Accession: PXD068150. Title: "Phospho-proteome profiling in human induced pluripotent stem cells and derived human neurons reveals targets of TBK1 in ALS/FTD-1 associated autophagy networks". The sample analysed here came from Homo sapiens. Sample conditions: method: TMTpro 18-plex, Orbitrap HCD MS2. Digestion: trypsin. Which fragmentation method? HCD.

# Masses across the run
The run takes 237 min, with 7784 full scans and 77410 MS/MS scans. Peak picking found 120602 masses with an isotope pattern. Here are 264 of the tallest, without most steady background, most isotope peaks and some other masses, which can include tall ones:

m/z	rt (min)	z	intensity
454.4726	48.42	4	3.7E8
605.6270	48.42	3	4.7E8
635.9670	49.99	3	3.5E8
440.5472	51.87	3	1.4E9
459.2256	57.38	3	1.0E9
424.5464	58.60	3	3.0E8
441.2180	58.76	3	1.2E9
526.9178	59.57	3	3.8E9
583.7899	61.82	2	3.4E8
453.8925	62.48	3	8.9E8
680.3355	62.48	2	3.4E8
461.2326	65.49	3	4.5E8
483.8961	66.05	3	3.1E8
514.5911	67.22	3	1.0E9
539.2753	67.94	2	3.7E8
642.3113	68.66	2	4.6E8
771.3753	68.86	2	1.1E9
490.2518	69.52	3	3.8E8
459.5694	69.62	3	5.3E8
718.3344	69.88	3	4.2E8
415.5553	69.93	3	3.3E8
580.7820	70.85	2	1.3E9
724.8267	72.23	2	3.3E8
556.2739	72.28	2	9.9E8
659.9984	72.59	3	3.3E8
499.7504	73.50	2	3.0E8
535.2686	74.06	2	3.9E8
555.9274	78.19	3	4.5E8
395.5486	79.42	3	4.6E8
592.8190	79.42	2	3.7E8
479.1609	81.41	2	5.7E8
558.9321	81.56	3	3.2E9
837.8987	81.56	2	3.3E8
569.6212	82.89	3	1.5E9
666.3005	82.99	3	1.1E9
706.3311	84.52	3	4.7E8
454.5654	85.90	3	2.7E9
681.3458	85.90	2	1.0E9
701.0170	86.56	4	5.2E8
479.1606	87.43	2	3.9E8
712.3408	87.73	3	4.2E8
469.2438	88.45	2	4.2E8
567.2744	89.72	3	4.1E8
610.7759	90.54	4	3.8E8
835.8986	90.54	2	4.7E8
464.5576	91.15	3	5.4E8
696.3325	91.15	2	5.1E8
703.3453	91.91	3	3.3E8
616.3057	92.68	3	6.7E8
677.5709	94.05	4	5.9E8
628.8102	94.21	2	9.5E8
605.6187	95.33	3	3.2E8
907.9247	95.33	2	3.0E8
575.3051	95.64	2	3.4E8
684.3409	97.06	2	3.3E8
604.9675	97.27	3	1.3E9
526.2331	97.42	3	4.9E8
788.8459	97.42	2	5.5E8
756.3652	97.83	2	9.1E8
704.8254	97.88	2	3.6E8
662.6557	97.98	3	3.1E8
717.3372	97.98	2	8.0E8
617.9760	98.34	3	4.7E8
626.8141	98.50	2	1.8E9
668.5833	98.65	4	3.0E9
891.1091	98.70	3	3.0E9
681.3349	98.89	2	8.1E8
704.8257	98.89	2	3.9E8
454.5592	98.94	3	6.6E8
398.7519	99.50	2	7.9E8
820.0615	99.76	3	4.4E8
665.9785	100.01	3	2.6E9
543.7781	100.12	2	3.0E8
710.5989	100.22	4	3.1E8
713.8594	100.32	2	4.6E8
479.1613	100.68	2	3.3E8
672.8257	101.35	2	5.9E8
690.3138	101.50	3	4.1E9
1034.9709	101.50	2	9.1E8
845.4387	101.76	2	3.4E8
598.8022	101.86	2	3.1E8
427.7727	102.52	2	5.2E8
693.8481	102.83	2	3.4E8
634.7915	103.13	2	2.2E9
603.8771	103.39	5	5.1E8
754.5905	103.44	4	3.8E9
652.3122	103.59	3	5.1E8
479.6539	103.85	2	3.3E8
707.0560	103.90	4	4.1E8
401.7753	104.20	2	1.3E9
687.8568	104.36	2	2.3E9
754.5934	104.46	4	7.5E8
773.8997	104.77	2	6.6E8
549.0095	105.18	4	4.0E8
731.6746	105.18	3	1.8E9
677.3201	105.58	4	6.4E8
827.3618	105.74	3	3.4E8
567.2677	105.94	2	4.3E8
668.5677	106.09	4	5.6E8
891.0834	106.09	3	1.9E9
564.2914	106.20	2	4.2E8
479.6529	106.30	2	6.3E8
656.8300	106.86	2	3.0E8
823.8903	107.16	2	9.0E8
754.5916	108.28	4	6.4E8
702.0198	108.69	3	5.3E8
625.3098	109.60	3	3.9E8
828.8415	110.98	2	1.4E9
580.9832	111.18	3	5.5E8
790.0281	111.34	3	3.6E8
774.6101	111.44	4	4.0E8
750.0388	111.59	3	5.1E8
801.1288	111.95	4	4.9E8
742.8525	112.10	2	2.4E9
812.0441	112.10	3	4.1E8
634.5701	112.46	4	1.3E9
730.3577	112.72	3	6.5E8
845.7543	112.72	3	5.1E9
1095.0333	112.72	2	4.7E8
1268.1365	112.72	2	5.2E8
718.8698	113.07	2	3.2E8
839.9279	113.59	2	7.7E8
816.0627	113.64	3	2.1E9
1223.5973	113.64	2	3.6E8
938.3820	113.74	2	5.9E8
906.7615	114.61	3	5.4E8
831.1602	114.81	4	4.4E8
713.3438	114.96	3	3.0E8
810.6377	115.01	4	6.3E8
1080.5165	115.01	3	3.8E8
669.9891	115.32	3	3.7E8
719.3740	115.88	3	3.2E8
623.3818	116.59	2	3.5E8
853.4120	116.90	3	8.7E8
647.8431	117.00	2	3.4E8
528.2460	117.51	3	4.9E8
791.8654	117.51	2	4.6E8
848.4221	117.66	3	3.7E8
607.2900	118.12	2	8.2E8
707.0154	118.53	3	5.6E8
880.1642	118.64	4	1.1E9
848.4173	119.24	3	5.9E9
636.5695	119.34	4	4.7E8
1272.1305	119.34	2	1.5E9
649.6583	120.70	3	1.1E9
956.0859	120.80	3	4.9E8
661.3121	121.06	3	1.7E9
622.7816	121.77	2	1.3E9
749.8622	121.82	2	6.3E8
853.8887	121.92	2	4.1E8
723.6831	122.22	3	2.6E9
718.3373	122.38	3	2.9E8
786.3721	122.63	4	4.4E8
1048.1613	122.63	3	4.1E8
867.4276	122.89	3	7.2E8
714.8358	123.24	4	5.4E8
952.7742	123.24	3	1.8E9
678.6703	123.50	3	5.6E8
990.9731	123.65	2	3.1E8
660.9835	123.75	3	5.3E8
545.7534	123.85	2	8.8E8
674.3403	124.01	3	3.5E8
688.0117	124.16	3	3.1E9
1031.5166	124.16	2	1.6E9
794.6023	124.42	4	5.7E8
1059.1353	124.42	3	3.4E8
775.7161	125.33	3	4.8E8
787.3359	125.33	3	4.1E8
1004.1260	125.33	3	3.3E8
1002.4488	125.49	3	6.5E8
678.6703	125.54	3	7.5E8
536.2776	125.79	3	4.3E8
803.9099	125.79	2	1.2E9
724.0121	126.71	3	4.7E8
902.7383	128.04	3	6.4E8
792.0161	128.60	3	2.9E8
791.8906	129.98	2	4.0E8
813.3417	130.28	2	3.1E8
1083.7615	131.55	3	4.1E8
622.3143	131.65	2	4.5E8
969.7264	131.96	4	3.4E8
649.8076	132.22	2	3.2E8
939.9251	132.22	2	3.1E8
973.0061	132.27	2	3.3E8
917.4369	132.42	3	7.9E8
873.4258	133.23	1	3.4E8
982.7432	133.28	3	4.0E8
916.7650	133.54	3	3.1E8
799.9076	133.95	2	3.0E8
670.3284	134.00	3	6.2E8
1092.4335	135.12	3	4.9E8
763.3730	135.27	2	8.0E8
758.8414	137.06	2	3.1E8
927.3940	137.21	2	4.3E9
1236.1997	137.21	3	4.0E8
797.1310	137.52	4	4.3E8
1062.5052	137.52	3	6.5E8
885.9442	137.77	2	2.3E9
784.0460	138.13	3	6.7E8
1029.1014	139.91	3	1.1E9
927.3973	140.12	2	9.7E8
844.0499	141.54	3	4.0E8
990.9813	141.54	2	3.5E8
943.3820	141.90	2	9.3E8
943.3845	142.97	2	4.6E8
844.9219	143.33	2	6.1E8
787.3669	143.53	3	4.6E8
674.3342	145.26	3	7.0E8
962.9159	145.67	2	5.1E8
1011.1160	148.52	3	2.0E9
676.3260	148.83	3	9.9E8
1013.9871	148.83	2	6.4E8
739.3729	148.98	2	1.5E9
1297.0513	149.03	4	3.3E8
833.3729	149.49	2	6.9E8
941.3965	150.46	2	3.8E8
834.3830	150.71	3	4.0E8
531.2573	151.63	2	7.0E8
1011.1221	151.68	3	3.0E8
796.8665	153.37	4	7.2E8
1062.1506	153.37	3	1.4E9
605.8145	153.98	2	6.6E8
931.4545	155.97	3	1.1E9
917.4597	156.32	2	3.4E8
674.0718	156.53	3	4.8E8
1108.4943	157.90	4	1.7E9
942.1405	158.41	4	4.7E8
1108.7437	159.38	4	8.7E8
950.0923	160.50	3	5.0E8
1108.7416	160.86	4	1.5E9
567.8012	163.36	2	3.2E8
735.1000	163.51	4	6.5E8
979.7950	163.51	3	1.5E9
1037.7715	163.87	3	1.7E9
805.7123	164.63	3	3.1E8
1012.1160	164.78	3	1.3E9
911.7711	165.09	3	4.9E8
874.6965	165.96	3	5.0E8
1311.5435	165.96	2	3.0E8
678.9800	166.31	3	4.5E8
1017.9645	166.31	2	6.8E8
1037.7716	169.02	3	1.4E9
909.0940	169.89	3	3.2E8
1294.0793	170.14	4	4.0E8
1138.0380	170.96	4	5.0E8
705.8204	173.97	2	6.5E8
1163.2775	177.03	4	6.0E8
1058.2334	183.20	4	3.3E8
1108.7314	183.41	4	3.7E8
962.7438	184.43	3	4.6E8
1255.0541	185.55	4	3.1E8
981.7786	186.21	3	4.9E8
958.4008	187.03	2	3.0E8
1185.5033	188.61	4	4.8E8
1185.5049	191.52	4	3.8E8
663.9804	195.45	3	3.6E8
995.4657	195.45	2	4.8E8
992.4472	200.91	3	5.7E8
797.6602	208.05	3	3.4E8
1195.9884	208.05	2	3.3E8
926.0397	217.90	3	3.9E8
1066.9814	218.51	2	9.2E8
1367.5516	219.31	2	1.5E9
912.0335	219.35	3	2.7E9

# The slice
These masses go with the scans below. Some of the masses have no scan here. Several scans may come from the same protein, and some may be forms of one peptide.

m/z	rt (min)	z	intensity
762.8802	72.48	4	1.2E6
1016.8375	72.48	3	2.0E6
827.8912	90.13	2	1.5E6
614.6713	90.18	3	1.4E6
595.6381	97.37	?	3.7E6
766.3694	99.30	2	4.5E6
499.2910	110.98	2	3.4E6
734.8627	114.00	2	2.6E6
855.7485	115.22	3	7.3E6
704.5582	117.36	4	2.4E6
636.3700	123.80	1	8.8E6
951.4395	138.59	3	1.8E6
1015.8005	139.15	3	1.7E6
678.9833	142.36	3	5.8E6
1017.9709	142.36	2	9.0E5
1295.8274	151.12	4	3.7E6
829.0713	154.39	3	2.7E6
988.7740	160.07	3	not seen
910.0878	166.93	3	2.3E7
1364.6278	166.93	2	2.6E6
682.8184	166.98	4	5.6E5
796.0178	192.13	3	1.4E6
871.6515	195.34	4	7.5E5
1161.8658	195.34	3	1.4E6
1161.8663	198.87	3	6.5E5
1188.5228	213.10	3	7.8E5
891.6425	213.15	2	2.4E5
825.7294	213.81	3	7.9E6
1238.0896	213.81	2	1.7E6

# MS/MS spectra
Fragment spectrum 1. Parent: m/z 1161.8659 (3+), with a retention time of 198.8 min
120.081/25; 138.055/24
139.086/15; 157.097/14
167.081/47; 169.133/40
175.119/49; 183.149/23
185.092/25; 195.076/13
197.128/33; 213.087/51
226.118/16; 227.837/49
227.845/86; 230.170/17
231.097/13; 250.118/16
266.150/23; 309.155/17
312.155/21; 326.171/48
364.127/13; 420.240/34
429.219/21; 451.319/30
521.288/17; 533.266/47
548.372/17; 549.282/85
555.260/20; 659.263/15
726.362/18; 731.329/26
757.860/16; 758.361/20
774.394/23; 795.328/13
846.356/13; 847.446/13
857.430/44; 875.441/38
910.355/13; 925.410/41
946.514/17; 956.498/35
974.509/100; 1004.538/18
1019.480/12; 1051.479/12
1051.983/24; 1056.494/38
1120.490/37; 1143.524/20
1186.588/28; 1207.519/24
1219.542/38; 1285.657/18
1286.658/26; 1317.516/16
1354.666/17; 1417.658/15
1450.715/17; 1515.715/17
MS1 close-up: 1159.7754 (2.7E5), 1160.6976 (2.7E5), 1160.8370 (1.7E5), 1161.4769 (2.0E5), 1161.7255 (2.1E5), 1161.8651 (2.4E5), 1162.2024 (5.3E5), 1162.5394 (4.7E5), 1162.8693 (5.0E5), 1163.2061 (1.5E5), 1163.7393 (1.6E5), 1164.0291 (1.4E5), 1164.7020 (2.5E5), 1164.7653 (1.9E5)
Top hit: (tmtpro)-DEPQTVPDVPSFGES(ph)PPLSPIDM(ox)DTQER [0.65]; (tmtpro)-DEPQTVPDVPS(ph)FGESPPLSPIDM(ox)DTQER [0.35]
Fragment assignments for the first candidate: 120.08 = F immonium, 175.12 = y1, 312.16 = int(VPD), 326.17 = int(PID), 420.24 = b1, 521.29 = a2, 533.27 = y4, 549.28 = b2, 731.33 = y6-64, 757.86 = y13^2+, 758.36 = y13^2+ isotope, 774.39 = b4, 795.33 = y6, 846.36 = y7-64, 847.45 = a5, 857.43 = b5-18, 875.44 = b5, 910.36 = y7, 946.51 = a6, 956.50 = b6-18, 974.51 = b6, 1056.49 = y9-64, 1120.49 = y9, 1143.52 = y10-64, 1186.59 = b8, 1207.52 = y10, 1285.66 = b9, 1286.66 = b9 isotope, 1417.66 = y12, 1450.72 = y13-64

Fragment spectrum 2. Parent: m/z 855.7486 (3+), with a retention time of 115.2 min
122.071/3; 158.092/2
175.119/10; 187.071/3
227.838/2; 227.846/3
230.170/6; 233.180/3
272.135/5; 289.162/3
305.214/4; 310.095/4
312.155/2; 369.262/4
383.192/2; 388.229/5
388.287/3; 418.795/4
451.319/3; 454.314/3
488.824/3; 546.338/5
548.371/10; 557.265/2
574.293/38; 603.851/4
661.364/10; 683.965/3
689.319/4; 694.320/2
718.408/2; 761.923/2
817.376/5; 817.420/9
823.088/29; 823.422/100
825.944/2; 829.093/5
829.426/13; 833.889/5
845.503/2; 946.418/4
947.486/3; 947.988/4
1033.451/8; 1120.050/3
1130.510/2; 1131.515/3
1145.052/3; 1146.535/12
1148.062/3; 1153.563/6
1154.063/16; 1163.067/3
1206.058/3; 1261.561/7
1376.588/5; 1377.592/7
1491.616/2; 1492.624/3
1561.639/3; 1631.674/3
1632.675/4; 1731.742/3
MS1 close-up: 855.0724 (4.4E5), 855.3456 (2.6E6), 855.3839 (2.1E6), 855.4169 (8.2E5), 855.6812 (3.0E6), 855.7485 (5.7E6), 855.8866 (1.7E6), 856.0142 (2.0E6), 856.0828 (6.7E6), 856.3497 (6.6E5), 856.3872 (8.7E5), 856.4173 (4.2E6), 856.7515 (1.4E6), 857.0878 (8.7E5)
Top hit: (tmtpro)-K(tmtpro)VAS(ph)DDDISEQDGEVNR [0.99]
Fragment assignments: 158.09 = y1-17, 175.12 = y1, 187.07 = int(GE), 272.14 = y2-17, 289.16 = y2, 305.21 = cleaved tag, 369.26 = b1^2+, 388.23 = y3, 418.80 = b2^2+, 454.31 = b3^2+, 488.82 = b4-98^2+, 546.34 = b5-98^2+, 557.27 = y5-17, 574.29 = y5, 603.85 = b6-98^2+, 661.36 = b7-98^2+, 689.32 = y6, 817.38 = y7, 823.09 = p-98^3+, 825.94 = b10-98^2+, 946.42 = y8, 947.49 = b12-98^2+, 947.99 = b12-98^2+ isotope, 1033.45 = y9, 1146.54 = y10, 1261.56 = y11, 1376.59 = y12, 1377.59 = y12 isotope, 1491.62 = y13, 1492.62 = y13 isotope, 1631.67 = y15-98, 1632.68 = y15-98 isotope

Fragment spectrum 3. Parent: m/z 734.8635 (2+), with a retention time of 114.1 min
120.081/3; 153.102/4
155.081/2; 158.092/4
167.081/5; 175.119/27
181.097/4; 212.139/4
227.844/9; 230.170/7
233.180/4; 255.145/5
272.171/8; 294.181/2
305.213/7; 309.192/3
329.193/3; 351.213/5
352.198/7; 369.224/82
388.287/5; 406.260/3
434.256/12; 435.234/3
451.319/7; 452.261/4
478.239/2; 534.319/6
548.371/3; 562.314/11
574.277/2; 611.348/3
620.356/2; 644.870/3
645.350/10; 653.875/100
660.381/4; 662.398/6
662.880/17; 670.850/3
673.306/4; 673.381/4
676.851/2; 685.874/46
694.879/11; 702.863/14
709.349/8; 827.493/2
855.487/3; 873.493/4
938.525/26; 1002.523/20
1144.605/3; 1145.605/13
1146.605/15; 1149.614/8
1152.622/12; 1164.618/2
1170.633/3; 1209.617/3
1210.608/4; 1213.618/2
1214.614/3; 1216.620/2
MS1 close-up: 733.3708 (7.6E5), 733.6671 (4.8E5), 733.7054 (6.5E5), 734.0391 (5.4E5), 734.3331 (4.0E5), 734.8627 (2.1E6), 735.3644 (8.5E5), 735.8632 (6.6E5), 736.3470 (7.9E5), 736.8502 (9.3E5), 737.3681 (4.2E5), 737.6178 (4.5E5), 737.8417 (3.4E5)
Top hit: (tmtpro)-EQM(ox)PLT(ph)PPR [0.99]
Fragment assignments: 158.09 = y1-17, 175.12 = y1, 255.15 = y2-17, 272.17 = y2, 305.21 = cleaved tag, 351.21 = y3-18, 352.20 = y3-17, 369.22 = y3, 406.26 = a1, 434.26 = b1, 452.26 = y4-98, 534.32 = a2, 562.31 = b2, 645.35 = b3-64, 662.40 = y6-98, 685.87 = p-98^2+, 702.86 = p-64^2+, 709.35 = b3, 855.49 = b5-64, 1002.52 = b6-98

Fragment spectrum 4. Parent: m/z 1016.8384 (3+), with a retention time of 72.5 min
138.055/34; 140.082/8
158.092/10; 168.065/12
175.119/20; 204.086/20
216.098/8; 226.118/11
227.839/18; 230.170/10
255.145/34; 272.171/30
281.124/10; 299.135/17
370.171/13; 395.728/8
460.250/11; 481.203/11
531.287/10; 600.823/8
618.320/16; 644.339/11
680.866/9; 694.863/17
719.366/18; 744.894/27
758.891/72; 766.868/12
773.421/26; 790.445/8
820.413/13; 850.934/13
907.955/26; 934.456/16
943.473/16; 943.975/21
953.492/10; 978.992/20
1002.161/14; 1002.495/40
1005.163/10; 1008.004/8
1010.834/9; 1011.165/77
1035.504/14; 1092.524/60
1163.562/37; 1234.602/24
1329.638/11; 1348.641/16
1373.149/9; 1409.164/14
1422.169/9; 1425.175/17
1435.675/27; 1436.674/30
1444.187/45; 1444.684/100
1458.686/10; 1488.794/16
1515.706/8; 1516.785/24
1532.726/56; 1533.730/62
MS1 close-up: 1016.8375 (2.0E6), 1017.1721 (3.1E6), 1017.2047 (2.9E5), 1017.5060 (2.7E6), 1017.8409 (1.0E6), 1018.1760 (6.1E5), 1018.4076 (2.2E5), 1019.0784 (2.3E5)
Top hit: (tmtpro)-SQNRPQGQSTQPSNAAGTNTTSASTPR [0.99]
Fragment assignments: 158.09 = y1-17, 175.12 = y1, 216.10 = int(QS), 226.12 = int(PQ), 255.15 = y2-17, 272.17 = y2, 281.12 = int(PSN-18), 299.14 = int(PSN), 370.17 = int(PSNA), 395.73 = b4^2+, 460.25 = y4, 531.29 = y5, 600.82 = b8^2+, 618.32 = y6, 644.34 = b9^2+, 694.86 = b10^2+, 719.37 = y7, 758.89 = b11^2+, 766.87 = y16^2+, 773.42 = b4-17, 790.45 = b4, 820.41 = y8, 850.93 = b13^2+, 907.96 = b14^2+, 934.46 = y9, 943.47 = b15^2+, 943.98 = b15^2+ isotope, 978.99 = b16^2+, 1010.83 = p-18^3+, 1011.17 = p-17^3+, 1035.50 = y10, 1092.52 = y11, 1163.56 = y12, 1234.60 = y13, 1329.64 = b24-18^2+, 1348.64 = y14, 1435.68 = y15, 1436.67 = y15 isotope, 1515.71 = y16-17, 1516.79 = b11, 1532.73 = y16, 1533.73 = y16 isotope

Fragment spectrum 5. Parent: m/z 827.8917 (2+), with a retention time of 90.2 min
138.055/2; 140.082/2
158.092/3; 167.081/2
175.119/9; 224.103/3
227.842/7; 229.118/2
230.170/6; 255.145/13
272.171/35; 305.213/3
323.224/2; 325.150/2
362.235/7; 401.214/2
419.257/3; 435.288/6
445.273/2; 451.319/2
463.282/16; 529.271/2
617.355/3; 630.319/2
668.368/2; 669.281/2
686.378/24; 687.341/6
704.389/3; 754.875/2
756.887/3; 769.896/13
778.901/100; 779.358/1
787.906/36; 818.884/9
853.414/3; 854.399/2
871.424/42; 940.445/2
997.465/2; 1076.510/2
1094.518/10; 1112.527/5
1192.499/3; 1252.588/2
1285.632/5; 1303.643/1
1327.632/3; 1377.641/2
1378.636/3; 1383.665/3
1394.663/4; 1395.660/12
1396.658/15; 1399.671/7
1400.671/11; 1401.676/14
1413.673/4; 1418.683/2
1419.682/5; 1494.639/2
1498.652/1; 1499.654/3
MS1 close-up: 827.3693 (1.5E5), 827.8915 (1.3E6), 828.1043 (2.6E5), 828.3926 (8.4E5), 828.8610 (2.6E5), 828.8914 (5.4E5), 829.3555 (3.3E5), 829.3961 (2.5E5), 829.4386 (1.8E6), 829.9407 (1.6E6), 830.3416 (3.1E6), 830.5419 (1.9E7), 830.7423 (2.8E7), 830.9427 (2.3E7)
Top hit: (tmtpro)-GTPGS(ph)PSGTQEPR [0.99]
Fragment assignments: 158.09 = y1-17, 175.12 = y1, 255.15 = y2-17, 272.17 = y2, 305.21 = cleaved tag, 362.24 = b1, 401.21 = y3, 435.29 = a2, 445.27 = b2-18, 463.28 = b2, 529.27 = y4, 617.36 = b4, 630.32 = y5, 686.38 = b5-98, 687.34 = y6, 778.90 = p-98^2+, 818.88 = p-18^2+, 853.41 = y8-18, 854.40 = y8-17, 871.42 = y8, 940.45 = y9-98, 997.47 = y10-98, 1094.52 = y11-98, 1192.50 = y11, 1285.63 = b11-98

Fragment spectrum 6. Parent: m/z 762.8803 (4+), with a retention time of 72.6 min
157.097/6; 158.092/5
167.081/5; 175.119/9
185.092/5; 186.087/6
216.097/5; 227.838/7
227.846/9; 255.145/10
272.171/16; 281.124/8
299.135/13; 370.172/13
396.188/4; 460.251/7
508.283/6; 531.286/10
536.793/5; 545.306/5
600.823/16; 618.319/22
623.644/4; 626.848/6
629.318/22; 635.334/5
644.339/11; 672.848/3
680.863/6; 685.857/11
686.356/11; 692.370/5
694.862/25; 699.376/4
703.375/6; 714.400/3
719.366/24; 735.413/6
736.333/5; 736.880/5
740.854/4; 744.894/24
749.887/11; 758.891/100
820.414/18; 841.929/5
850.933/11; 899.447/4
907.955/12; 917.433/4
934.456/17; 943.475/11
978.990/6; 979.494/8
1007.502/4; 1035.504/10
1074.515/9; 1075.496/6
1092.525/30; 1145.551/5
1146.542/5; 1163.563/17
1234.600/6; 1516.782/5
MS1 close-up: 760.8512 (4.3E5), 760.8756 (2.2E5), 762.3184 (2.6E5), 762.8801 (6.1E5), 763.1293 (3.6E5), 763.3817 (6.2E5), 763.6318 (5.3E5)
The same neutral mass as scan 4, in a different charge state and at about the same time. Recurring here: that scan's y6, y7, y8, y9, y10, y11, y12 and y13.
Top hit: (tmtpro)-SQNRPQGQSTQPSNAAGTNTTSASTPR [0.99]
Fragment assignments: 157.10 = int(PS-28), 158.09 = y1-17, 167.08 = int(PS-18), 175.12 = y1, 185.09 = int(PS), 186.09 = int(QG), 216.10 = int(QS), 255.15 = y2-17, 272.17 = y2, 281.12 = int(PSN-18), 299.14 = int(PSN), 370.17 = int(PSNA), 460.25 = y4, 508.28 = b6^2+, 531.29 = y5, 536.79 = b7^2+, 600.82 = b8^2+, 618.32 = y6, 635.33 = b9-18^2+, 644.34 = b9^2+, 685.86 = b10-18^2+, 686.36 = b10-18^2+ isotope, 694.86 = b10^2+, 719.37 = y7, 749.89 = b11-18^2+, 758.89 = b11^2+, 820.41 = y8, 841.93 = b13-18^2+, 850.93 = b13^2+, 899.45 = b14-17^2+, 907.96 = b14^2+, 917.43 = y9-17, 934.46 = y9, 943.48 = b15^2+, 978.99 = b16^2+, 979.49 = b16^2+ isotope, 1007.50 = b17^2+, 1035.50 = y10, 1074.52 = y11-18, 1075.50 = y11-17, 1092.53 = y11, 1145.55 = y12-18, 1146.54 = y12-17, 1163.56 = y12, 1234.60 = y13, 1516.78 = b11

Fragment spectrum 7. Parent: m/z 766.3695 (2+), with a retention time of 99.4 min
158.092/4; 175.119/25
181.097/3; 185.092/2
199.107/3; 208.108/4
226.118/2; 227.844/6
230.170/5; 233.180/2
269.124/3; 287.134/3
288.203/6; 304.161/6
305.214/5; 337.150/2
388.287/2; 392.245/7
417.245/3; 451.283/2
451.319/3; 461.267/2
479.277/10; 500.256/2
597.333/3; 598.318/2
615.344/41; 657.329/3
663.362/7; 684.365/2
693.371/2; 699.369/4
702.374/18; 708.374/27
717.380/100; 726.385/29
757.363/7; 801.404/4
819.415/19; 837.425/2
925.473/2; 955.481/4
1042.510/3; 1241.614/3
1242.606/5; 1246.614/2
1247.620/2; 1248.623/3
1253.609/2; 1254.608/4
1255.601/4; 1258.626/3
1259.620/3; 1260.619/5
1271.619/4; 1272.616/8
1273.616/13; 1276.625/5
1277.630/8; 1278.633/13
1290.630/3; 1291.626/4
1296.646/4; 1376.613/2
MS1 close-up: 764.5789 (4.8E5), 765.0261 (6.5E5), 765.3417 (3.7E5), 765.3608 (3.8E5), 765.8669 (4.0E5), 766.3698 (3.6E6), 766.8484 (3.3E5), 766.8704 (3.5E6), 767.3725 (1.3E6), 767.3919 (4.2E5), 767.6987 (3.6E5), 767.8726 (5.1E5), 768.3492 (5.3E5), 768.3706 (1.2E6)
Top hit: (tmtpro)-SSPSSS(ph)PTLER [0.55]; (tmtpro)-SSPSS(ph)SPTLER [0.40]
Fragment assignments for the first candidate: 158.09 = y1-17, 175.12 = y1, 181.10 = int(PT-18), 185.09 = int(SP), 199.11 = int(PT), 287.13 = y2-17, 304.16 = y2, 305.21 = cleaved tag, 392.25 = b1, 417.25 = y3, 451.28 = a2, 461.27 = b2-18, 479.28 = b2, 597.33 = y5-18, 598.32 = y5-17, 615.34 = y5, 663.36 = b4, 684.37 = y6-98, 717.38 = p-98^2+, 757.36 = p-18^2+, 819.42 = b6-98, 955.48 = y9-98, 1042.51 = y10-98

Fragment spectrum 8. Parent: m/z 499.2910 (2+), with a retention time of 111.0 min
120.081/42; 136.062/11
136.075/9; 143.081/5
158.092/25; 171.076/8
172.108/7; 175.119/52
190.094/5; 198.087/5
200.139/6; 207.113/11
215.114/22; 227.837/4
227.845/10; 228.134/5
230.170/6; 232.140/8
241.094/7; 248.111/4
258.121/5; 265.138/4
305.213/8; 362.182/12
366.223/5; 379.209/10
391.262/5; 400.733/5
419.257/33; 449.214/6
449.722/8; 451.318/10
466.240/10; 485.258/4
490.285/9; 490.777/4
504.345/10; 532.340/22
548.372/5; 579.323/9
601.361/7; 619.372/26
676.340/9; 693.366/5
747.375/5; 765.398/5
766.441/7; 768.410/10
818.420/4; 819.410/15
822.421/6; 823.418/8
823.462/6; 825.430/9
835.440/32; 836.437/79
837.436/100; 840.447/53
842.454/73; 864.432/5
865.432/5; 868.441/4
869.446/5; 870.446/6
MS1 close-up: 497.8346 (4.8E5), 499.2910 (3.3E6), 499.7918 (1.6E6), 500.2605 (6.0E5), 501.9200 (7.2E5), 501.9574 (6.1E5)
Top hit: (tmtpro)-GGISFGR [0.99]
Fragment assignments: 120.08 = F immonium, 158.09 = y1-17, 175.12 = y1, 215.11 = y2-17, 232.14 = y2, 305.21 = cleaved tag, 362.18 = y3-17, 379.21 = y3, 391.26 = a2, 419.26 = b2, 449.21 = y4-17, 466.24 = y4, 490.29 = p-18^2+, 490.78 = p-17^2+, 504.35 = a3, 532.34 = b3, 579.32 = y5, 601.36 = b4-18, 619.37 = b4, 766.44 = b5, 823.46 = b6

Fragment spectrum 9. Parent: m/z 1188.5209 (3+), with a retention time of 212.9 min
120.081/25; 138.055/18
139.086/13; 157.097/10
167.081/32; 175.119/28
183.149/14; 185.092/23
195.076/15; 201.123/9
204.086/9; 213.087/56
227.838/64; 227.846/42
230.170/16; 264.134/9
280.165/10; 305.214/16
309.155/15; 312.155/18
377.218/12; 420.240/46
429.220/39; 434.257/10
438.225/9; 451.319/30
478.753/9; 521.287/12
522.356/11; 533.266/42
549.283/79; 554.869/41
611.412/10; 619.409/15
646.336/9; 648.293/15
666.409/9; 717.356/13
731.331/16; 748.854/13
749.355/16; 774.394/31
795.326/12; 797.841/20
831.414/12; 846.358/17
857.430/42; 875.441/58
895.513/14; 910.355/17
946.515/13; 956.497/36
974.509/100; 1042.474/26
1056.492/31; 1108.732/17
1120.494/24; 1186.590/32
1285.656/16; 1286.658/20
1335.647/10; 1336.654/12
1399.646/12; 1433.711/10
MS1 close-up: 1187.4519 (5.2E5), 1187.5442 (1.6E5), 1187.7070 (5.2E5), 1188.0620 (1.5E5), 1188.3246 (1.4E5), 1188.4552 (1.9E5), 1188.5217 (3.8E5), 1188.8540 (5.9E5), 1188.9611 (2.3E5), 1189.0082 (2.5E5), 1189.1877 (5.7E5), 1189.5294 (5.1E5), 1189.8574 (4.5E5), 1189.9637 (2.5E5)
Top hit: (tmtpro)-DEPQTVPDVPSFGES(ph)PPLS(ph)PIDM(ox)DTQER [0.70]; (tmtpro)-DEPQTVPDVPS(ph)FGESPPLS(ph)PIDM(ox)DTQER [0.25]
Fragment assignments for the first candidate: 120.08 = F immonium, 157.10 = int(PS-28), 167.08 = int(PS-18), 175.12 = y1, 185.09 = int(PS), 201.12 = int(TV), 213.09 = int(PD), 305.21 = cleaved tag, 312.16 = int(VPD), 420.24 = b1, 521.29 = a2, 533.27 = y4, 549.28 = b2, 646.34 = b3, 648.29 = y5, 731.33 = y6-64, 748.85 = y13-98^2+, 749.36 = y13-98^2+ isotope, 774.39 = b4, 795.33 = y6, 797.84 = y13^2+, 846.36 = y7-64, 857.43 = b5-18, 875.44 = b5, 910.36 = y7, 946.52 = a6, 956.50 = b6-18, 974.51 = b6, 1056.49 = y9-64, 1120.49 = y9, 1186.59 = b8, 1285.66 = b9, 1286.66 = b9 isotope, 1399.65 = y12-98

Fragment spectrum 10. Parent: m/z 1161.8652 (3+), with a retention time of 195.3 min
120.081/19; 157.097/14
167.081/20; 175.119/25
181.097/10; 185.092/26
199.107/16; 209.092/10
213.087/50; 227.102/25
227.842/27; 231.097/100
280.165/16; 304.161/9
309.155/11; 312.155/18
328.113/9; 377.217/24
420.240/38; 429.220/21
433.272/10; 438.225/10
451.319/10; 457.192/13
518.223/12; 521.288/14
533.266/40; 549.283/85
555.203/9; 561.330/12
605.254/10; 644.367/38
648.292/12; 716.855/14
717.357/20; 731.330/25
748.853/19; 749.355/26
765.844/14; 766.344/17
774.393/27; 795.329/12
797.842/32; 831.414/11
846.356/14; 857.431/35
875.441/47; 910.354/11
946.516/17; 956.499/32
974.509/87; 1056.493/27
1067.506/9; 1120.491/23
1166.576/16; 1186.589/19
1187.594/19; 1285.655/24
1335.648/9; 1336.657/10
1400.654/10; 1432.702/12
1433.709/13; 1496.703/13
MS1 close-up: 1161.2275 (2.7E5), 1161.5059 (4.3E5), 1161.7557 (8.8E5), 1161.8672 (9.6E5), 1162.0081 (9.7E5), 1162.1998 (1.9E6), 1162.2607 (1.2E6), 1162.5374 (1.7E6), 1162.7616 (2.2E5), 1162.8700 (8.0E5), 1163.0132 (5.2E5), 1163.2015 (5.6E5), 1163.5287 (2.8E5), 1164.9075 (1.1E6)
Top hit: (tmtpro)-DEPQTVPDVPSFGESPPLS(ph)PIDM(ox)DTQER [0.98]
Fragment assignments: 120.08 = F immonium, 157.10 = int(PS-28), 167.08 = int(PS-18), 175.12 = y1, 185.09 = int(PS), 199.11 = int(EP-28), 209.09 = int(EP-18), 213.09 = int(PD), 227.10 = int(EP), 304.16 = y2, 312.16 = int(VPD), 420.24 = b1, 518.22 = int(PSFGE), 521.29 = a2, 533.27 = y4, 549.28 = b2, 605.25 = int(PSFGES), 648.29 = y5, 731.33 = y6-64, 748.85 = y13-98^2+, 749.36 = y13-98^2+ isotope, 765.84 = y13-64^2+, 766.34 = y13-64^2+ isotope, 774.39 = b4, 795.33 = y6, 797.84 = y13^2+, 846.36 = y7-64, 857.43 = b5-18, 875.44 = b5, 910.35 = y7, 946.52 = a6, 956.50 = b6-18, 974.51 = b6, 1056.49 = y9-64, 1120.49 = y9, 1186.59 = b8, 1187.59 = b8 isotope, 1285.66 = b9, 1496.70 = y13-98

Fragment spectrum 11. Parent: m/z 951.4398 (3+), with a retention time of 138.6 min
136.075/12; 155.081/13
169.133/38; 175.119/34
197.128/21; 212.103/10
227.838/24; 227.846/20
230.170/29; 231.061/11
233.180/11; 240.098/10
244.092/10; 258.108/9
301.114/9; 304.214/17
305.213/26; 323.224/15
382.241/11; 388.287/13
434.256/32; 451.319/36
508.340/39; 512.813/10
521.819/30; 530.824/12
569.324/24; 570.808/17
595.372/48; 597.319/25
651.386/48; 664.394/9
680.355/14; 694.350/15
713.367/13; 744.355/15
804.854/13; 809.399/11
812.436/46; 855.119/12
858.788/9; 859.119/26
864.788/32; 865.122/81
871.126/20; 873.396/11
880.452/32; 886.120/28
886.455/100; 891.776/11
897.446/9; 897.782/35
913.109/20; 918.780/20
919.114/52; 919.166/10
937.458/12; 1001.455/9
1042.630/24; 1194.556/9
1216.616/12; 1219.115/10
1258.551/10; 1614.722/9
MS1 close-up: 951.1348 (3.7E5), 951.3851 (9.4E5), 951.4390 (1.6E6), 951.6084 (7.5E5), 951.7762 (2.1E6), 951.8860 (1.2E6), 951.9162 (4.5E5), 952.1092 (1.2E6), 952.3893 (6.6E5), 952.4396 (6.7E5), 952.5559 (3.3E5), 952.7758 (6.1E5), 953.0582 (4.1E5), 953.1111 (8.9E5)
Top hit: (tmtpro)-EYM(ox)EQQEINEPS(ph)LSS(ph)K(tmtpro)R [0.50]; (tmtpro)-EYM(ox)EQQEINEPS(ph)LS(ph)SK(tmtpro)R [0.40]; (tmtpro)-EYM(ox)EQQEINEPSLS(ph)S(ph)K(tmtpro)R [0.10]
Fragment assignments for the first candidate: 136.08 = Y immonium, 175.12 = y1, 304.21 = y2^2+, 305.21 = cleaved tag, 382.24 = y4-98^2+, 434.26 = b1, 569.32 = a2, 570.81 = y7-98^2+, 597.32 = b2, 680.36 = b3-64, 744.36 = b3, 809.40 = b4-64, 873.40 = b4, 918.78 = p-98^3+, 919.11 = p-98^3+ isotope, 937.46 = b5-64, 1001.46 = b5, 1194.56 = b7-64, 1258.55 = b7, 1614.72 = b10

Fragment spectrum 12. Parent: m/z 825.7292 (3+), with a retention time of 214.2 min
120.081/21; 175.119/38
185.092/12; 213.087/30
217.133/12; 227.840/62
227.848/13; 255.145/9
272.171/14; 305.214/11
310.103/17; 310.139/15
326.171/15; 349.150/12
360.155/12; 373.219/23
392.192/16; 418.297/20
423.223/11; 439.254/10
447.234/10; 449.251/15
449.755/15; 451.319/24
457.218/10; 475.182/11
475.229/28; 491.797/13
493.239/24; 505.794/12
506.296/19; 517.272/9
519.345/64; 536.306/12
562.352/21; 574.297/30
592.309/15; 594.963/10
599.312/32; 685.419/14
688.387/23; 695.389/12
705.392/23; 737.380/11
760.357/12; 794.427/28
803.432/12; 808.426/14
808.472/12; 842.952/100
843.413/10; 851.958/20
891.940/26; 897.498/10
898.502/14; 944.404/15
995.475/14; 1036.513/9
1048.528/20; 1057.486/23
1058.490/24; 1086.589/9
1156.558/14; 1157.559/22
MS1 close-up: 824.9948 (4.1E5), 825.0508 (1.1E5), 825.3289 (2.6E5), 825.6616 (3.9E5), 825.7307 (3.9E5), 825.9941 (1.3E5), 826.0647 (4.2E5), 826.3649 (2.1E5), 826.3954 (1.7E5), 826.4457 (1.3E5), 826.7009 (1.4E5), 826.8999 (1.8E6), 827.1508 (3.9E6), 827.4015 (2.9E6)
Top hit: (tmtpro)-LTPS(ph)PDIIVLS(ph)DNEASSPR [0.95]
Fragment assignments: 175.12 = y1, 255.15 = y2-17, 272.17 = y2, 305.21 = cleaved tag, 326.17 = int(PDI), 418.30 = b1, 439.25 = int(PDII), 493.24 = int(IVLS(ph)), 517.27 = y5, 519.35 = b2, 685.42 = b4-98, 760.36 = y7, 897.50 = b6-98, 944.40 = y9-98, 995.48 = b6, 1057.49 = y10-98, 1058.49 = y10-98 isotope, 1156.56 = y11-98

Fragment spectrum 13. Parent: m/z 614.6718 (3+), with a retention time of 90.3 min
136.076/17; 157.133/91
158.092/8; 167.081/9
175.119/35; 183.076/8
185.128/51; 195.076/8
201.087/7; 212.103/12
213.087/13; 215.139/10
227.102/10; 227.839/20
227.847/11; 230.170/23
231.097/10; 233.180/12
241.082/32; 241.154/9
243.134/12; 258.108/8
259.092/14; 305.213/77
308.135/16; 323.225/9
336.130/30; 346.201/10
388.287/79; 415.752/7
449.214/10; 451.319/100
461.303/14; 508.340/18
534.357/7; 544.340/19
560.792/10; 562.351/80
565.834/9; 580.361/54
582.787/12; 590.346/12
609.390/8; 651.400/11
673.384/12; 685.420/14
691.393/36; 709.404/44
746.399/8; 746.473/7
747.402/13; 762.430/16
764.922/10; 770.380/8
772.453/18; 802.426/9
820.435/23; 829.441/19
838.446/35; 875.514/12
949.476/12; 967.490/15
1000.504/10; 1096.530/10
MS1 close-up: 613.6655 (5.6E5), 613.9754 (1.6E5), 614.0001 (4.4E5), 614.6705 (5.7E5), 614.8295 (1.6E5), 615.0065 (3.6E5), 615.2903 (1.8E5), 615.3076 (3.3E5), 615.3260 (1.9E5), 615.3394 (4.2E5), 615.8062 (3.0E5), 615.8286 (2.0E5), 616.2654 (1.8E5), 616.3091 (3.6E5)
Top hit: ALEK(tmtpro)EEEEEK(tmtpro) [0.99]
Fragment assignments: 157.13 = a2, 185.13 = b2, 215.14 = int(LE-28), 231.10 = int(EE-28), 241.08 = int(EE-18), 243.13 = int(LE), 259.09 = int(EE), 305.21 = cleaved tag, 346.20 = y3-18^2+, 451.32 = y1, 562.35 = y2-18, 580.36 = y2, 691.39 = y3-18, 709.40 = y3, 746.47 = b4, 764.92 = y7^2+, 820.44 = y4-18, 829.44 = y8^2+, 838.45 = y4, 875.51 = b5, 949.48 = y5-18, 967.49 = y5, 1096.53 = y6

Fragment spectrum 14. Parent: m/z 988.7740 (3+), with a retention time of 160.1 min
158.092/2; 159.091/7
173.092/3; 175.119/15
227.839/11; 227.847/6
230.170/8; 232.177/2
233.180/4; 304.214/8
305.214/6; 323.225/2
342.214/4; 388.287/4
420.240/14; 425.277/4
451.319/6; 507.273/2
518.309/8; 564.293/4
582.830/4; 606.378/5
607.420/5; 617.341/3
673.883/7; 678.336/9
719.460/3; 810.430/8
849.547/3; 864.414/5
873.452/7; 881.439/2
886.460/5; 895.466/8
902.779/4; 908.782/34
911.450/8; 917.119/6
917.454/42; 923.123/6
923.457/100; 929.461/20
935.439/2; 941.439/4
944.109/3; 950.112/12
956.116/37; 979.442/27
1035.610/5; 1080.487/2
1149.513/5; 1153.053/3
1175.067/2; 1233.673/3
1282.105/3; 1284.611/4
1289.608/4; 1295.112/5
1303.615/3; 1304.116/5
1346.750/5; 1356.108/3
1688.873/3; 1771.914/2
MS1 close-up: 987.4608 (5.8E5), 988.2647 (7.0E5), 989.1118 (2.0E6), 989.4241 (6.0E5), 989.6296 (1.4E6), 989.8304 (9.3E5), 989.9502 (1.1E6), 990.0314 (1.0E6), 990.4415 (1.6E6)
Top hit: (tmtpro)-DSGNWDTS(ph)GSELS(ph)EGELEK(tmtpro)R [0.90]; (tmtpro)-DSGNWDTSGS(ph)ELS(ph)EGELEK(tmtpro)R [0.05]
Fragment assignments for the first candidate: 158.09 = y1-17, 159.09 = W immonium, 175.12 = y1, 304.21 = y2^2+, 305.21 = cleaved tag, 420.24 = b1, 425.28 = y4^2+, 507.27 = b2, 518.31 = y6^2+, 564.29 = b3, 582.83 = y7^2+, 607.42 = y2, 617.34 = y8-98^2+, 673.88 = y9-98^2+, 678.34 = b4, 810.43 = y12-98^2+, 849.55 = y4, 864.41 = b5, 956.12 = p-98^3+, 979.44 = b6, 1035.61 = y6, 1080.49 = b7, 1149.51 = b8-98, 1233.67 = y8-98, 1346.75 = y9-98

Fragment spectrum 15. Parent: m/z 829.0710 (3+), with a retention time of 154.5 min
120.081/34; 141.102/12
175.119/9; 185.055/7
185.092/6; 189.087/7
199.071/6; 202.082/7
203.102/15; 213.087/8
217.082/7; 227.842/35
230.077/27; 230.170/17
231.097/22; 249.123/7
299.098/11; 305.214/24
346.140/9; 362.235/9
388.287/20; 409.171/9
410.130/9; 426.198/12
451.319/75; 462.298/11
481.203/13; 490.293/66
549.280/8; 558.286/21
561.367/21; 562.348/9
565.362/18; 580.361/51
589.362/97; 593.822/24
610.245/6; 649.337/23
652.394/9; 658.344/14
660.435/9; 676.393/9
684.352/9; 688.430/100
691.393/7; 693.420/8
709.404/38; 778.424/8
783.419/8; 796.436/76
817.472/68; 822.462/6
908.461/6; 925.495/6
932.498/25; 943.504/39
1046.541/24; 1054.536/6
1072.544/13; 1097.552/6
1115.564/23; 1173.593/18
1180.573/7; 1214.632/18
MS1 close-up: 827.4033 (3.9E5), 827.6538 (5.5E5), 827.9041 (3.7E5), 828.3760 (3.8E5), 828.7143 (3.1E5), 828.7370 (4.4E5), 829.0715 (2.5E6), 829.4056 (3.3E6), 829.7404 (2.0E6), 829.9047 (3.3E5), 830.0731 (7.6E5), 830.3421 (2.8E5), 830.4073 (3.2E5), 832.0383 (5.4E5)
Top hit: (tmtpro)-GQVVEN(deam)NS(ph)VTEFSEEK(tmtpro) [0.85]; something unlisted [0.15]
Fragment assignments: 120.08 = F immonium, 189.09 = int(SE-28), 199.07 = int(SE-18), 202.08 = int(N(deam)N-28), 203.10 = int(TE-28), 213.09 = int(TE-18), 217.08 = int(SE), 230.08 = int(N(deam)N), 231.10 = int(TE), 305.21 = cleaved tag, 362.24 = b1, 451.32 = y1, 462.30 = a2, 490.29 = b2, 561.37 = a3, 562.35 = y2-18, 580.36 = y2, 589.36 = b3, 660.44 = a4, 688.43 = b4, 691.39 = y3-18, 709.40 = y3, 778.42 = y4-18, 796.44 = y4, 817.47 = b5, 925.50 = y5-18, 932.50 = b6, 943.50 = y5, 1046.54 = b7, 1054.54 = y6-18, 1072.54 = y6, 1115.56 = b8-98, 1173.59 = y7, 1214.63 = b9-98

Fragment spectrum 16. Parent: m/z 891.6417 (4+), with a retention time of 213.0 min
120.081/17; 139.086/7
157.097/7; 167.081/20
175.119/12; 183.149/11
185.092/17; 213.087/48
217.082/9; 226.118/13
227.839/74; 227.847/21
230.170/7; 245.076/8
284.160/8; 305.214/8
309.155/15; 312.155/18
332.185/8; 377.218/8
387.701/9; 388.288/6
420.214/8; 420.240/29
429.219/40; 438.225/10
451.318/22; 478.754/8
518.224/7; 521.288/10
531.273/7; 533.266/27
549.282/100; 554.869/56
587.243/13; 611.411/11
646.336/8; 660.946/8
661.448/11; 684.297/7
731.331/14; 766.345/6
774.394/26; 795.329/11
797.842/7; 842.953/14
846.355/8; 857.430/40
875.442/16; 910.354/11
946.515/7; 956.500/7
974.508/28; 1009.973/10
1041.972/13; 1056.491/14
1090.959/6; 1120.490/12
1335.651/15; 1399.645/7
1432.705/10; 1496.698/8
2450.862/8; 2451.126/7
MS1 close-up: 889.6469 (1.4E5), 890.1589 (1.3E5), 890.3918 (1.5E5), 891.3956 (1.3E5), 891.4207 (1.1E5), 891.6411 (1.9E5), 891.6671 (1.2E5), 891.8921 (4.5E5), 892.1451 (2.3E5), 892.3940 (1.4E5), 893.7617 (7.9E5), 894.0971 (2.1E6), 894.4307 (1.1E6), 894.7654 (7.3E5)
Relative to scan 10, the neutral mass is about 79.96 Da heavier. Shared peaks include scan 10's b5, b6, y1, y4, y6, y7, y9 and y13^2+.
Top hit: (tmtpro)-DEPQTVPDVPSFGES(ph)PPLS(ph)PIDM(ox)DTQER [0.80]; (tmtpro)-DEPQTVPDVPS(ph)FGESPPLS(ph)PIDM(ox)DTQER [0.20]
Fragment assignments for the first candidate: 120.08 = F immonium, 175.12 = y1, 284.16 = int(VPS), 305.21 = cleaved tag, 312.16 = int(VPD), 420.24 = b1, 518.22 = int(PSFGE), 521.29 = a2, 531.27 = b2-18, 533.27 = y4, 549.28 = b2, 646.34 = b3, 731.33 = y6-64, 774.39 = b4, 795.33 = y6, 797.84 = y13^2+, 846.36 = y7-64, 857.43 = b5-18, 875.44 = b5, 910.35 = y7, 946.52 = a6, 956.50 = b6-18, 974.51 = b6, 1056.49 = y9-64, 1090.96 = y19-98^2+, 1120.49 = y9, 1399.65 = y12-98, 1496.70 = y13-98

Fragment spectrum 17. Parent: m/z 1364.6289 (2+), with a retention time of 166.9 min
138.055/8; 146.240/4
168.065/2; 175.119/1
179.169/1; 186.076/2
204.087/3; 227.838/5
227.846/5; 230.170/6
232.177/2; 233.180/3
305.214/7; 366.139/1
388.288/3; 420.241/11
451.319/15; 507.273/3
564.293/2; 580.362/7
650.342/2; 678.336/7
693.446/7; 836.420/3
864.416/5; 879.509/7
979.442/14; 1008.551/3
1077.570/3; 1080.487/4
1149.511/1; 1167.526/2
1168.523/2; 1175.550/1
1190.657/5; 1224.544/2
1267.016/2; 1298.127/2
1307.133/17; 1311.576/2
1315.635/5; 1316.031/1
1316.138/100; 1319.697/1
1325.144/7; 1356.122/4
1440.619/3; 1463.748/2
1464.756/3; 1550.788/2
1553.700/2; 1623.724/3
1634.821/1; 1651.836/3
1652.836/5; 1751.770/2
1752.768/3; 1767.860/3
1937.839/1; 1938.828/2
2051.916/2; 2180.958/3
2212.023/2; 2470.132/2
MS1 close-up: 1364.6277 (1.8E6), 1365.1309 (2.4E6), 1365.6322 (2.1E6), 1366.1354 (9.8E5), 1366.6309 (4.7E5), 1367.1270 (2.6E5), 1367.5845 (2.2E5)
Relative to scan 14, this peptide measures about 236.06 Da lighter. The peaks in common include that scan's b1, b2, b3, b4, b5, b6 and b7.
Top hit: (tmtpro)-DSGNWDTSGSELS(ph)EGELEK(tmtpro) [0.99]
Fragment assignments: 305.21 = cleaved tag, 420.24 = b1, 451.32 = y1, 507.27 = b2, 564.29 = b3, 580.36 = y2, 650.34 = a4, 678.34 = b4, 693.45 = y3, 836.42 = a5, 864.42 = b5, 879.51 = y5, 979.44 = b6, 1008.55 = y6, 1077.57 = y7-98, 1080.49 = b7, 1149.51 = b8-18, 1167.53 = b8, 1168.52 = b8 isotope, 1175.55 = y7, 1190.66 = y8-98, 1224.54 = b9, 1311.58 = b10, 1315.64 = p-98^2+, 1319.70 = y9-98, 1356.12 = p-17^2+, 1440.62 = b11, 1463.75 = y11-98, 1464.76 = y11-98 isotope, 1550.79 = y12-98, 1553.70 = b12, 1651.84 = y13-98, 1652.84 = y13-98 isotope, 1751.77 = b14-98, 1752.77 = b14-98 isotope, 1937.84 = b16-98, 1938.83 = b16-98 isotope

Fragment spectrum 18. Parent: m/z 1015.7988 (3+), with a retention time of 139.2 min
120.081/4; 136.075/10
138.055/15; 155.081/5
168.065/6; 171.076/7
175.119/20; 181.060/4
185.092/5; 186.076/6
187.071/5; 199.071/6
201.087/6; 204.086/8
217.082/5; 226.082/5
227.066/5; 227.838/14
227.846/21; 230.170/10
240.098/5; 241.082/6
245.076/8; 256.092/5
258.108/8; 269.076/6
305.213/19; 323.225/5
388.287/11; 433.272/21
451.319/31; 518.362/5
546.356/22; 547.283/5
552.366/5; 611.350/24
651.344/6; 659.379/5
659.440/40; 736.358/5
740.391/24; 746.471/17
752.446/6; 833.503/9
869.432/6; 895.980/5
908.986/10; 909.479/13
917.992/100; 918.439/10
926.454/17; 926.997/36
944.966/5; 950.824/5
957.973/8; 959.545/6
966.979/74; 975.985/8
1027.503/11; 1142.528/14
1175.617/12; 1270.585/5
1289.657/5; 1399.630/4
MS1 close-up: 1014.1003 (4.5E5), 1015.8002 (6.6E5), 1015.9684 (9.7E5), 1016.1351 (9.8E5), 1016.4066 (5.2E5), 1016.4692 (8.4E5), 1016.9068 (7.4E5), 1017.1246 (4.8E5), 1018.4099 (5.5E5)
Top hit: (tmtpro)-QLISSGS(ph)SENTSAEQDTGEEC(cam)K(tmtpro) [0.65]; (tmtpro)-QLISSGSS(ph)ENTSAEQDTGEEC(cam)K(tmtpro) [0.20]; (tmtpro)-QLISS(ph)GSSENTSAEQDTGEEC(cam)K(tmtpro) [0.10]
Fragment assignments for the first candidate: 305.21 = cleaved tag, 433.27 = b1, 451.32 = y1, 518.36 = a2, 546.36 = b2, 611.35 = y2, 659.44 = b3, 740.39 = y3, 746.47 = b4, 833.50 = b5, 869.43 = y4, 926.45 = y5, 959.55 = b7-98, 1027.50 = y6, 1142.53 = y7, 1175.62 = b9-98, 1270.59 = y8, 1289.66 = b10-98, 1399.63 = y9

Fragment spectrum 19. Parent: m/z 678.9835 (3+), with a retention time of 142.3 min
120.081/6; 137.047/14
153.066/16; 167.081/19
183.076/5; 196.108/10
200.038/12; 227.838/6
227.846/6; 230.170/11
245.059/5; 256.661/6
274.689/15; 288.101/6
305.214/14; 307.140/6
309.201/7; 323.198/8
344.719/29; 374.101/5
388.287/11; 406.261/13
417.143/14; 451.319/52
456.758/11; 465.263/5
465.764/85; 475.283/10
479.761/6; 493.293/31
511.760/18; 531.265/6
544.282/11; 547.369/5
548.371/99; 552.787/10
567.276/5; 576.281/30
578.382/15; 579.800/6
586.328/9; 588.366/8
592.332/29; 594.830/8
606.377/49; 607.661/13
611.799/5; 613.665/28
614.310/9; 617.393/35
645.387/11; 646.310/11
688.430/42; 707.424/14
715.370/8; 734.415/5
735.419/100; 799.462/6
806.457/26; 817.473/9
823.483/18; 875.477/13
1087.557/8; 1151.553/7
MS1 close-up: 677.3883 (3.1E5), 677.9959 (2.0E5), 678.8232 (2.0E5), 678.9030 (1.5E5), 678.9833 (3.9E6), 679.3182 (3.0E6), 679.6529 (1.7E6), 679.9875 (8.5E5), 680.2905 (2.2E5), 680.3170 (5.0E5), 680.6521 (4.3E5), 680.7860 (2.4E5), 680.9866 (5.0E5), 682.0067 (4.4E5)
Top hit: (tmtpro)-TSLEAS(ph)M(ox)EAS(ph)PK(tmtpro) [0.99]
Fragment assignments: 274.69 = y2^2+, 305.21 = cleaved tag, 309.20 = y3-98^2+, 344.72 = y4-98^2+, 406.26 = b1, 451.32 = y1, 475.28 = b2-18, 493.29 = b2, 548.37 = y2, 578.38 = a3, 588.37 = b3-18, 606.38 = b3, 617.39 = y3-98, 688.43 = y4-98, 707.42 = a4, 715.37 = y3, 735.42 = b4, 806.46 = b5, 817.47 = y5-98, 875.48 = b6-98, 1151.55 = b8-98

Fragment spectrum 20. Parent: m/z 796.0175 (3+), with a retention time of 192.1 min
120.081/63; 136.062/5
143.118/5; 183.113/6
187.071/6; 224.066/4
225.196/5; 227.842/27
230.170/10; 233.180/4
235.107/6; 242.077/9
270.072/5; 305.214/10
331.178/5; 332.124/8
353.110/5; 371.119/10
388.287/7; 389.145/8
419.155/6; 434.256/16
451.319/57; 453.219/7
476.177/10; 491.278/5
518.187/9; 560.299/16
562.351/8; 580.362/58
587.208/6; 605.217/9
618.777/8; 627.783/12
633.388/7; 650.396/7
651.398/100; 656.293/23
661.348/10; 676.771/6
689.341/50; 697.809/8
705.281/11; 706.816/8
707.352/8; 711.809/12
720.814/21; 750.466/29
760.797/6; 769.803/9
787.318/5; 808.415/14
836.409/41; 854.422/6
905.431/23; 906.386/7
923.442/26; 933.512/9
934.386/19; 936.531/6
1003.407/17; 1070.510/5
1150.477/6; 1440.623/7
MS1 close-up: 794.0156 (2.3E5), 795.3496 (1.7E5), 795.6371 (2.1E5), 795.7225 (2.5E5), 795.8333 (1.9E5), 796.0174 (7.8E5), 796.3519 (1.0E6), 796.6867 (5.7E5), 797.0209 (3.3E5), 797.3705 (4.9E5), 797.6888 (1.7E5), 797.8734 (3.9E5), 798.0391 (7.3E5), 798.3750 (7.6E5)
Top hit: (tmtpro)-EGS(ph)EFSFS(ph)DGEVAEK(tmtpro) [0.98]
Fragment assignments: 120.08 = F immonium, 187.07 = int(GE), 235.11 = int(FS), 305.21 = cleaved tag, 434.26 = b1, 451.32 = y1, 491.28 = b2, 560.30 = b3-98, 562.35 = y2-18, 580.36 = y2, 633.39 = y3-18, 651.40 = y3, 689.34 = b4-98, 750.47 = y4, 787.32 = b4, 836.41 = b5-98, 906.39 = a5, 923.44 = b6-98, 934.39 = b5, 936.53 = y6, 1003.41 = b6-18, 1070.51 = b7-98, 1150.48 = b7-18

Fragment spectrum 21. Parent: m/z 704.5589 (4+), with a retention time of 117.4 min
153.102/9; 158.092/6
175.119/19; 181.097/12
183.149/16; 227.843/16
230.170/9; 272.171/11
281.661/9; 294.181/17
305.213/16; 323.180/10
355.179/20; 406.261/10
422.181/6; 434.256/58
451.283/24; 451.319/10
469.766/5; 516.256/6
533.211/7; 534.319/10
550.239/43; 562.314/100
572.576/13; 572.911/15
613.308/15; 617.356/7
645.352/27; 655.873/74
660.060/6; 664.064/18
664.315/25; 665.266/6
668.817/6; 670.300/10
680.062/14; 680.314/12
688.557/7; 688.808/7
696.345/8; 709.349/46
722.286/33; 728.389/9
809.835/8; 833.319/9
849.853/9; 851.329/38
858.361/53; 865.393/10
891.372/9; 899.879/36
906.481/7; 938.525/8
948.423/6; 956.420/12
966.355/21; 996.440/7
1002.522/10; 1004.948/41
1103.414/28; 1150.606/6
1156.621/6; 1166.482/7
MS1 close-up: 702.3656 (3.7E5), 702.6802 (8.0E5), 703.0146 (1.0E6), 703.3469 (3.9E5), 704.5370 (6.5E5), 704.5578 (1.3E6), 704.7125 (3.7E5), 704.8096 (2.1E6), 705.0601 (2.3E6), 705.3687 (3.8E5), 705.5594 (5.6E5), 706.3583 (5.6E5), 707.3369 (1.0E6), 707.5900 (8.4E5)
Relative to scan 3, the neutral mass is about 1346.49 Da heavier. Shared peaks include that scan's b1, b2, b3 and y1.
Top hit: (tmtpro)-EQM(ox)PLT(ph)PPRFDHDEGDQC(cam)SR [0.99]
Fragment assignments: 158.09 = y1-17, 175.12 = y1, 305.21 = cleaved tag, 406.26 = a1, 422.18 = y3, 434.26 = b1, 516.26 = int(PRFD), 533.21 = y4-17, 534.32 = a2, 550.24 = y4, 562.31 = b2, 572.58 = y14^3+, 572.91 = y14^3+ isotope, 613.31 = int(PPRFD), 645.35 = b3-64, 665.27 = y5, 680.06 = p-98^4+, 680.31 = p-98^4+ isotope, 688.56 = p-64^4+, 688.81 = p-64^4+ isotope, 709.35 = b3, 722.29 = y6, 809.84 = y13^2+, 833.32 = y7-18, 849.85 = y14-17^2+, 851.33 = y7, 858.36 = y14^2+, 899.88 = y15-98^2+, 956.42 = y16-98^2+, 966.36 = y8, 1002.52 = b6-98, 1004.95 = y17-98^2+, 1103.41 = y9

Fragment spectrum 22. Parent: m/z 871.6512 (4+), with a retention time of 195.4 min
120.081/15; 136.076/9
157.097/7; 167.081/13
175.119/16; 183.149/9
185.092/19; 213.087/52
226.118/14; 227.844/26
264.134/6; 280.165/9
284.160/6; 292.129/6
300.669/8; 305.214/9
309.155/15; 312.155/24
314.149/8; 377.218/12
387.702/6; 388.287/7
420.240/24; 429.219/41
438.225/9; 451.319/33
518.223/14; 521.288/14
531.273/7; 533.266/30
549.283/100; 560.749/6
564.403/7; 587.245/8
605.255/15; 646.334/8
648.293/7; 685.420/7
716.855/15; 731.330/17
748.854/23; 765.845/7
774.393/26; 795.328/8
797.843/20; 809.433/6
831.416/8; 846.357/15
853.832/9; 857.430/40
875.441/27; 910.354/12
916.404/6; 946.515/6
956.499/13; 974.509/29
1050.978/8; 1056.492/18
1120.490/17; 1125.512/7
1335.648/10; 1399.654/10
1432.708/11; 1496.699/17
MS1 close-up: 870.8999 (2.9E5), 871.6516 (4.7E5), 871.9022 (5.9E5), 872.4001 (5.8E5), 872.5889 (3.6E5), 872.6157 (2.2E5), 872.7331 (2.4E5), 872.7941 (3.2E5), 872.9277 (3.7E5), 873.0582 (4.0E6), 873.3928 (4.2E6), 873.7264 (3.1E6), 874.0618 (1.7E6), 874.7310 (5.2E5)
Same neutral mass as scan 10, in a different charge state and at about the same time. Recurring here: scan 10's b6, y1, y4, y5, y6, y7, y9 and y13^2+.
Top hit: (tmtpro)-DEPQTVPDVPSFGESPPLS(ph)PIDM(ox)DTQER [0.99]
Fragment assignments: 120.08 = F immonium, 157.10 = int(PS-28), 167.08 = int(PS-18), 175.12 = y1, 185.09 = int(PS), 213.09 = int(PD), 226.12 = int(PQ), 284.16 = int(VPS), 292.13 = int(SFG), 305.21 = cleaved tag, 312.16 = int(VPD), 420.24 = b1, 518.22 = int(PSFGE), 521.29 = a2, 531.27 = b2-18, 533.27 = y4, 549.28 = b2, 560.75 = y9^2+, 605.26 = int(PSFGES), 646.33 = b3, 648.29 = y5, 731.33 = y6-64, 748.85 = y13-98^2+, 765.85 = y13-64^2+, 774.39 = b4, 795.33 = y6, 797.84 = y13^2+, 846.36 = y7-64, 857.43 = b5-18, 875.44 = b5, 910.35 = y7, 946.52 = a6, 956.50 = b6-18, 974.51 = b6, 1050.98 = y19-98^2+, 1056.49 = y9-64, 1120.49 = y9, 1399.65 = y12-98, 1496.70 = y13-98

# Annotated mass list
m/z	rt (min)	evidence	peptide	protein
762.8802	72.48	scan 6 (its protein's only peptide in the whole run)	(tmtpro)-SQNRPQGQSTQPSNAAGTNTTSASTPR	UBQLN2 (rests on one peptide)
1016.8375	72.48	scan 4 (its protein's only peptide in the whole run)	(tmtpro)-SQNRPQGQSTQPSNAAGTNTTSASTPR	UBQLN2 (rests on one peptide)
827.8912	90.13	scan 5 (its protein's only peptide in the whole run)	(tmtpro)-GTPGS(ph)PSGTQEPR	SNAPC4 (rests on one peptide)
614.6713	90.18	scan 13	ALEK(tmtpro)EEEEEK(tmtpro)	PRPF40A
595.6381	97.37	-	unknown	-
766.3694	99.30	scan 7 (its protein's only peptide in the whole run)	(tmtpro)-SSPSSS(ph)PTLER (site uncertain)	PCDH18 (rests on one peptide)
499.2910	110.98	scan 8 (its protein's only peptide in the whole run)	(tmtpro)-GGISFGR	ASTN2 (rests on one peptide)
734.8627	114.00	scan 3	(tmtpro)-EQM(ox)PLT(ph)PPR	PDE5A
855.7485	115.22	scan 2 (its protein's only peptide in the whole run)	(tmtpro)-K(tmtpro)VAS(ph)DDDISEQDGEVNR	IFFO2 (rests on one peptide)
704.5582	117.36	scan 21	(tmtpro)-EQM(ox)PLT(ph)PPRFDHDEGDQC(cam)SR	PDE5A
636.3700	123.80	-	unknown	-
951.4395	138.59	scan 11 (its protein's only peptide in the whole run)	(tmtpro)-EYM(ox)EQQEINEPS(ph)LSS(ph)K(tmtpro)R (site uncertain)	MARVELD2 (rests on one peptide)
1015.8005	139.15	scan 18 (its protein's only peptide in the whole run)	(tmtpro)-QLISSGS(ph)SENTSAEQDTGEEC(cam)K(tmtpro) (site uncertain)	APLF (rests on one peptide)
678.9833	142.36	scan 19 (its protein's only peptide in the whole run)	(tmtpro)-TSLEAS(ph)M(ox)EAS(ph)PK(tmtpro)	MAP7D3 (rests on one peptide)
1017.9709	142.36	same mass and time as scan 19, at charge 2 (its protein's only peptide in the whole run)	(tmtpro)-TSLEAS(ph)M(ox)EAS(ph)PK(tmtpro)	MAP7D3 (rests on one peptide)
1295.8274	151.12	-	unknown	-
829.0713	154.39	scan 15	(tmtpro)-GQVVEN(deam)NS(ph)VTEFSEEK(tmtpro)	RIOK2
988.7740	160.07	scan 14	(tmtpro)-DSGNWDTS(ph)GSELS(ph)EGELEK(tmtpro)R (site uncertain)	PRPF40A
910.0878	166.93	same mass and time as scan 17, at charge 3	(tmtpro)-DSGNWDTSGSELS(ph)EGELEK(tmtpro)	PRPF40A
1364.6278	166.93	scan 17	(tmtpro)-DSGNWDTSGSELS(ph)EGELEK(tmtpro)	PRPF40A
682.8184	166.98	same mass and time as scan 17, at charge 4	(tmtpro)-DSGNWDTSGSELS(ph)EGELEK(tmtpro)	PRPF40A
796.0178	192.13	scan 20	(tmtpro)-EGS(ph)EFSFS(ph)DGEVAEK(tmtpro)	RIOK2
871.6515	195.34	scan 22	(tmtpro)-DEPQTVPDVPSFGESPPLS(ph)PIDM(ox)DTQER	JUND
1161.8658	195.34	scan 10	(tmtpro)-DEPQTVPDVPSFGESPPLS(ph)PIDM(ox)DTQER	JUND
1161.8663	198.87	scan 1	(tmtpro)-DEPQTVPDVPSFGES(ph)PPLSPIDM(ox)DTQER (site uncertain)	JUND
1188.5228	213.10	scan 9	(tmtpro)-DEPQTVPDVPSFGES(ph)PPLS(ph)PIDM(ox)DTQER (site uncertain)	JUND
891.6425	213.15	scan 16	(tmtpro)-DEPQTVPDVPSFGES(ph)PPLS(ph)PIDM(ox)DTQER (site uncertain)	JUND
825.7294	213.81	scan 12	(tmtpro)-LTPS(ph)PDIIVLS(ph)DNEASSPR	GATAD2B
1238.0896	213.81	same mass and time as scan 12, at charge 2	(tmtpro)-LTPS(ph)PDIIVLS(ph)DNEASSPR	GATAD2B

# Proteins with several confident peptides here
- Scans 3 and 21: 2 peptides of cGMP-specific 3',5'-cyclic phosphodiesterase (PDE5A, O76074). These scans cover residues 132-151 of its 875 residues.
- Scans 13, 14 and 17: 3 peptides of Pre-mRNA-processing factor 40 homolog A (PRPF40A, O75400). These scans cover residues 587-596 and 926-945 of its 957 residues.
- Scans 15 and 20: 2 peptides of Serine/threonine-protein kinase RIO2 (RIOK2, Q9BVS4). These scans cover residues 330-344 and 405-420 of its 552 residues.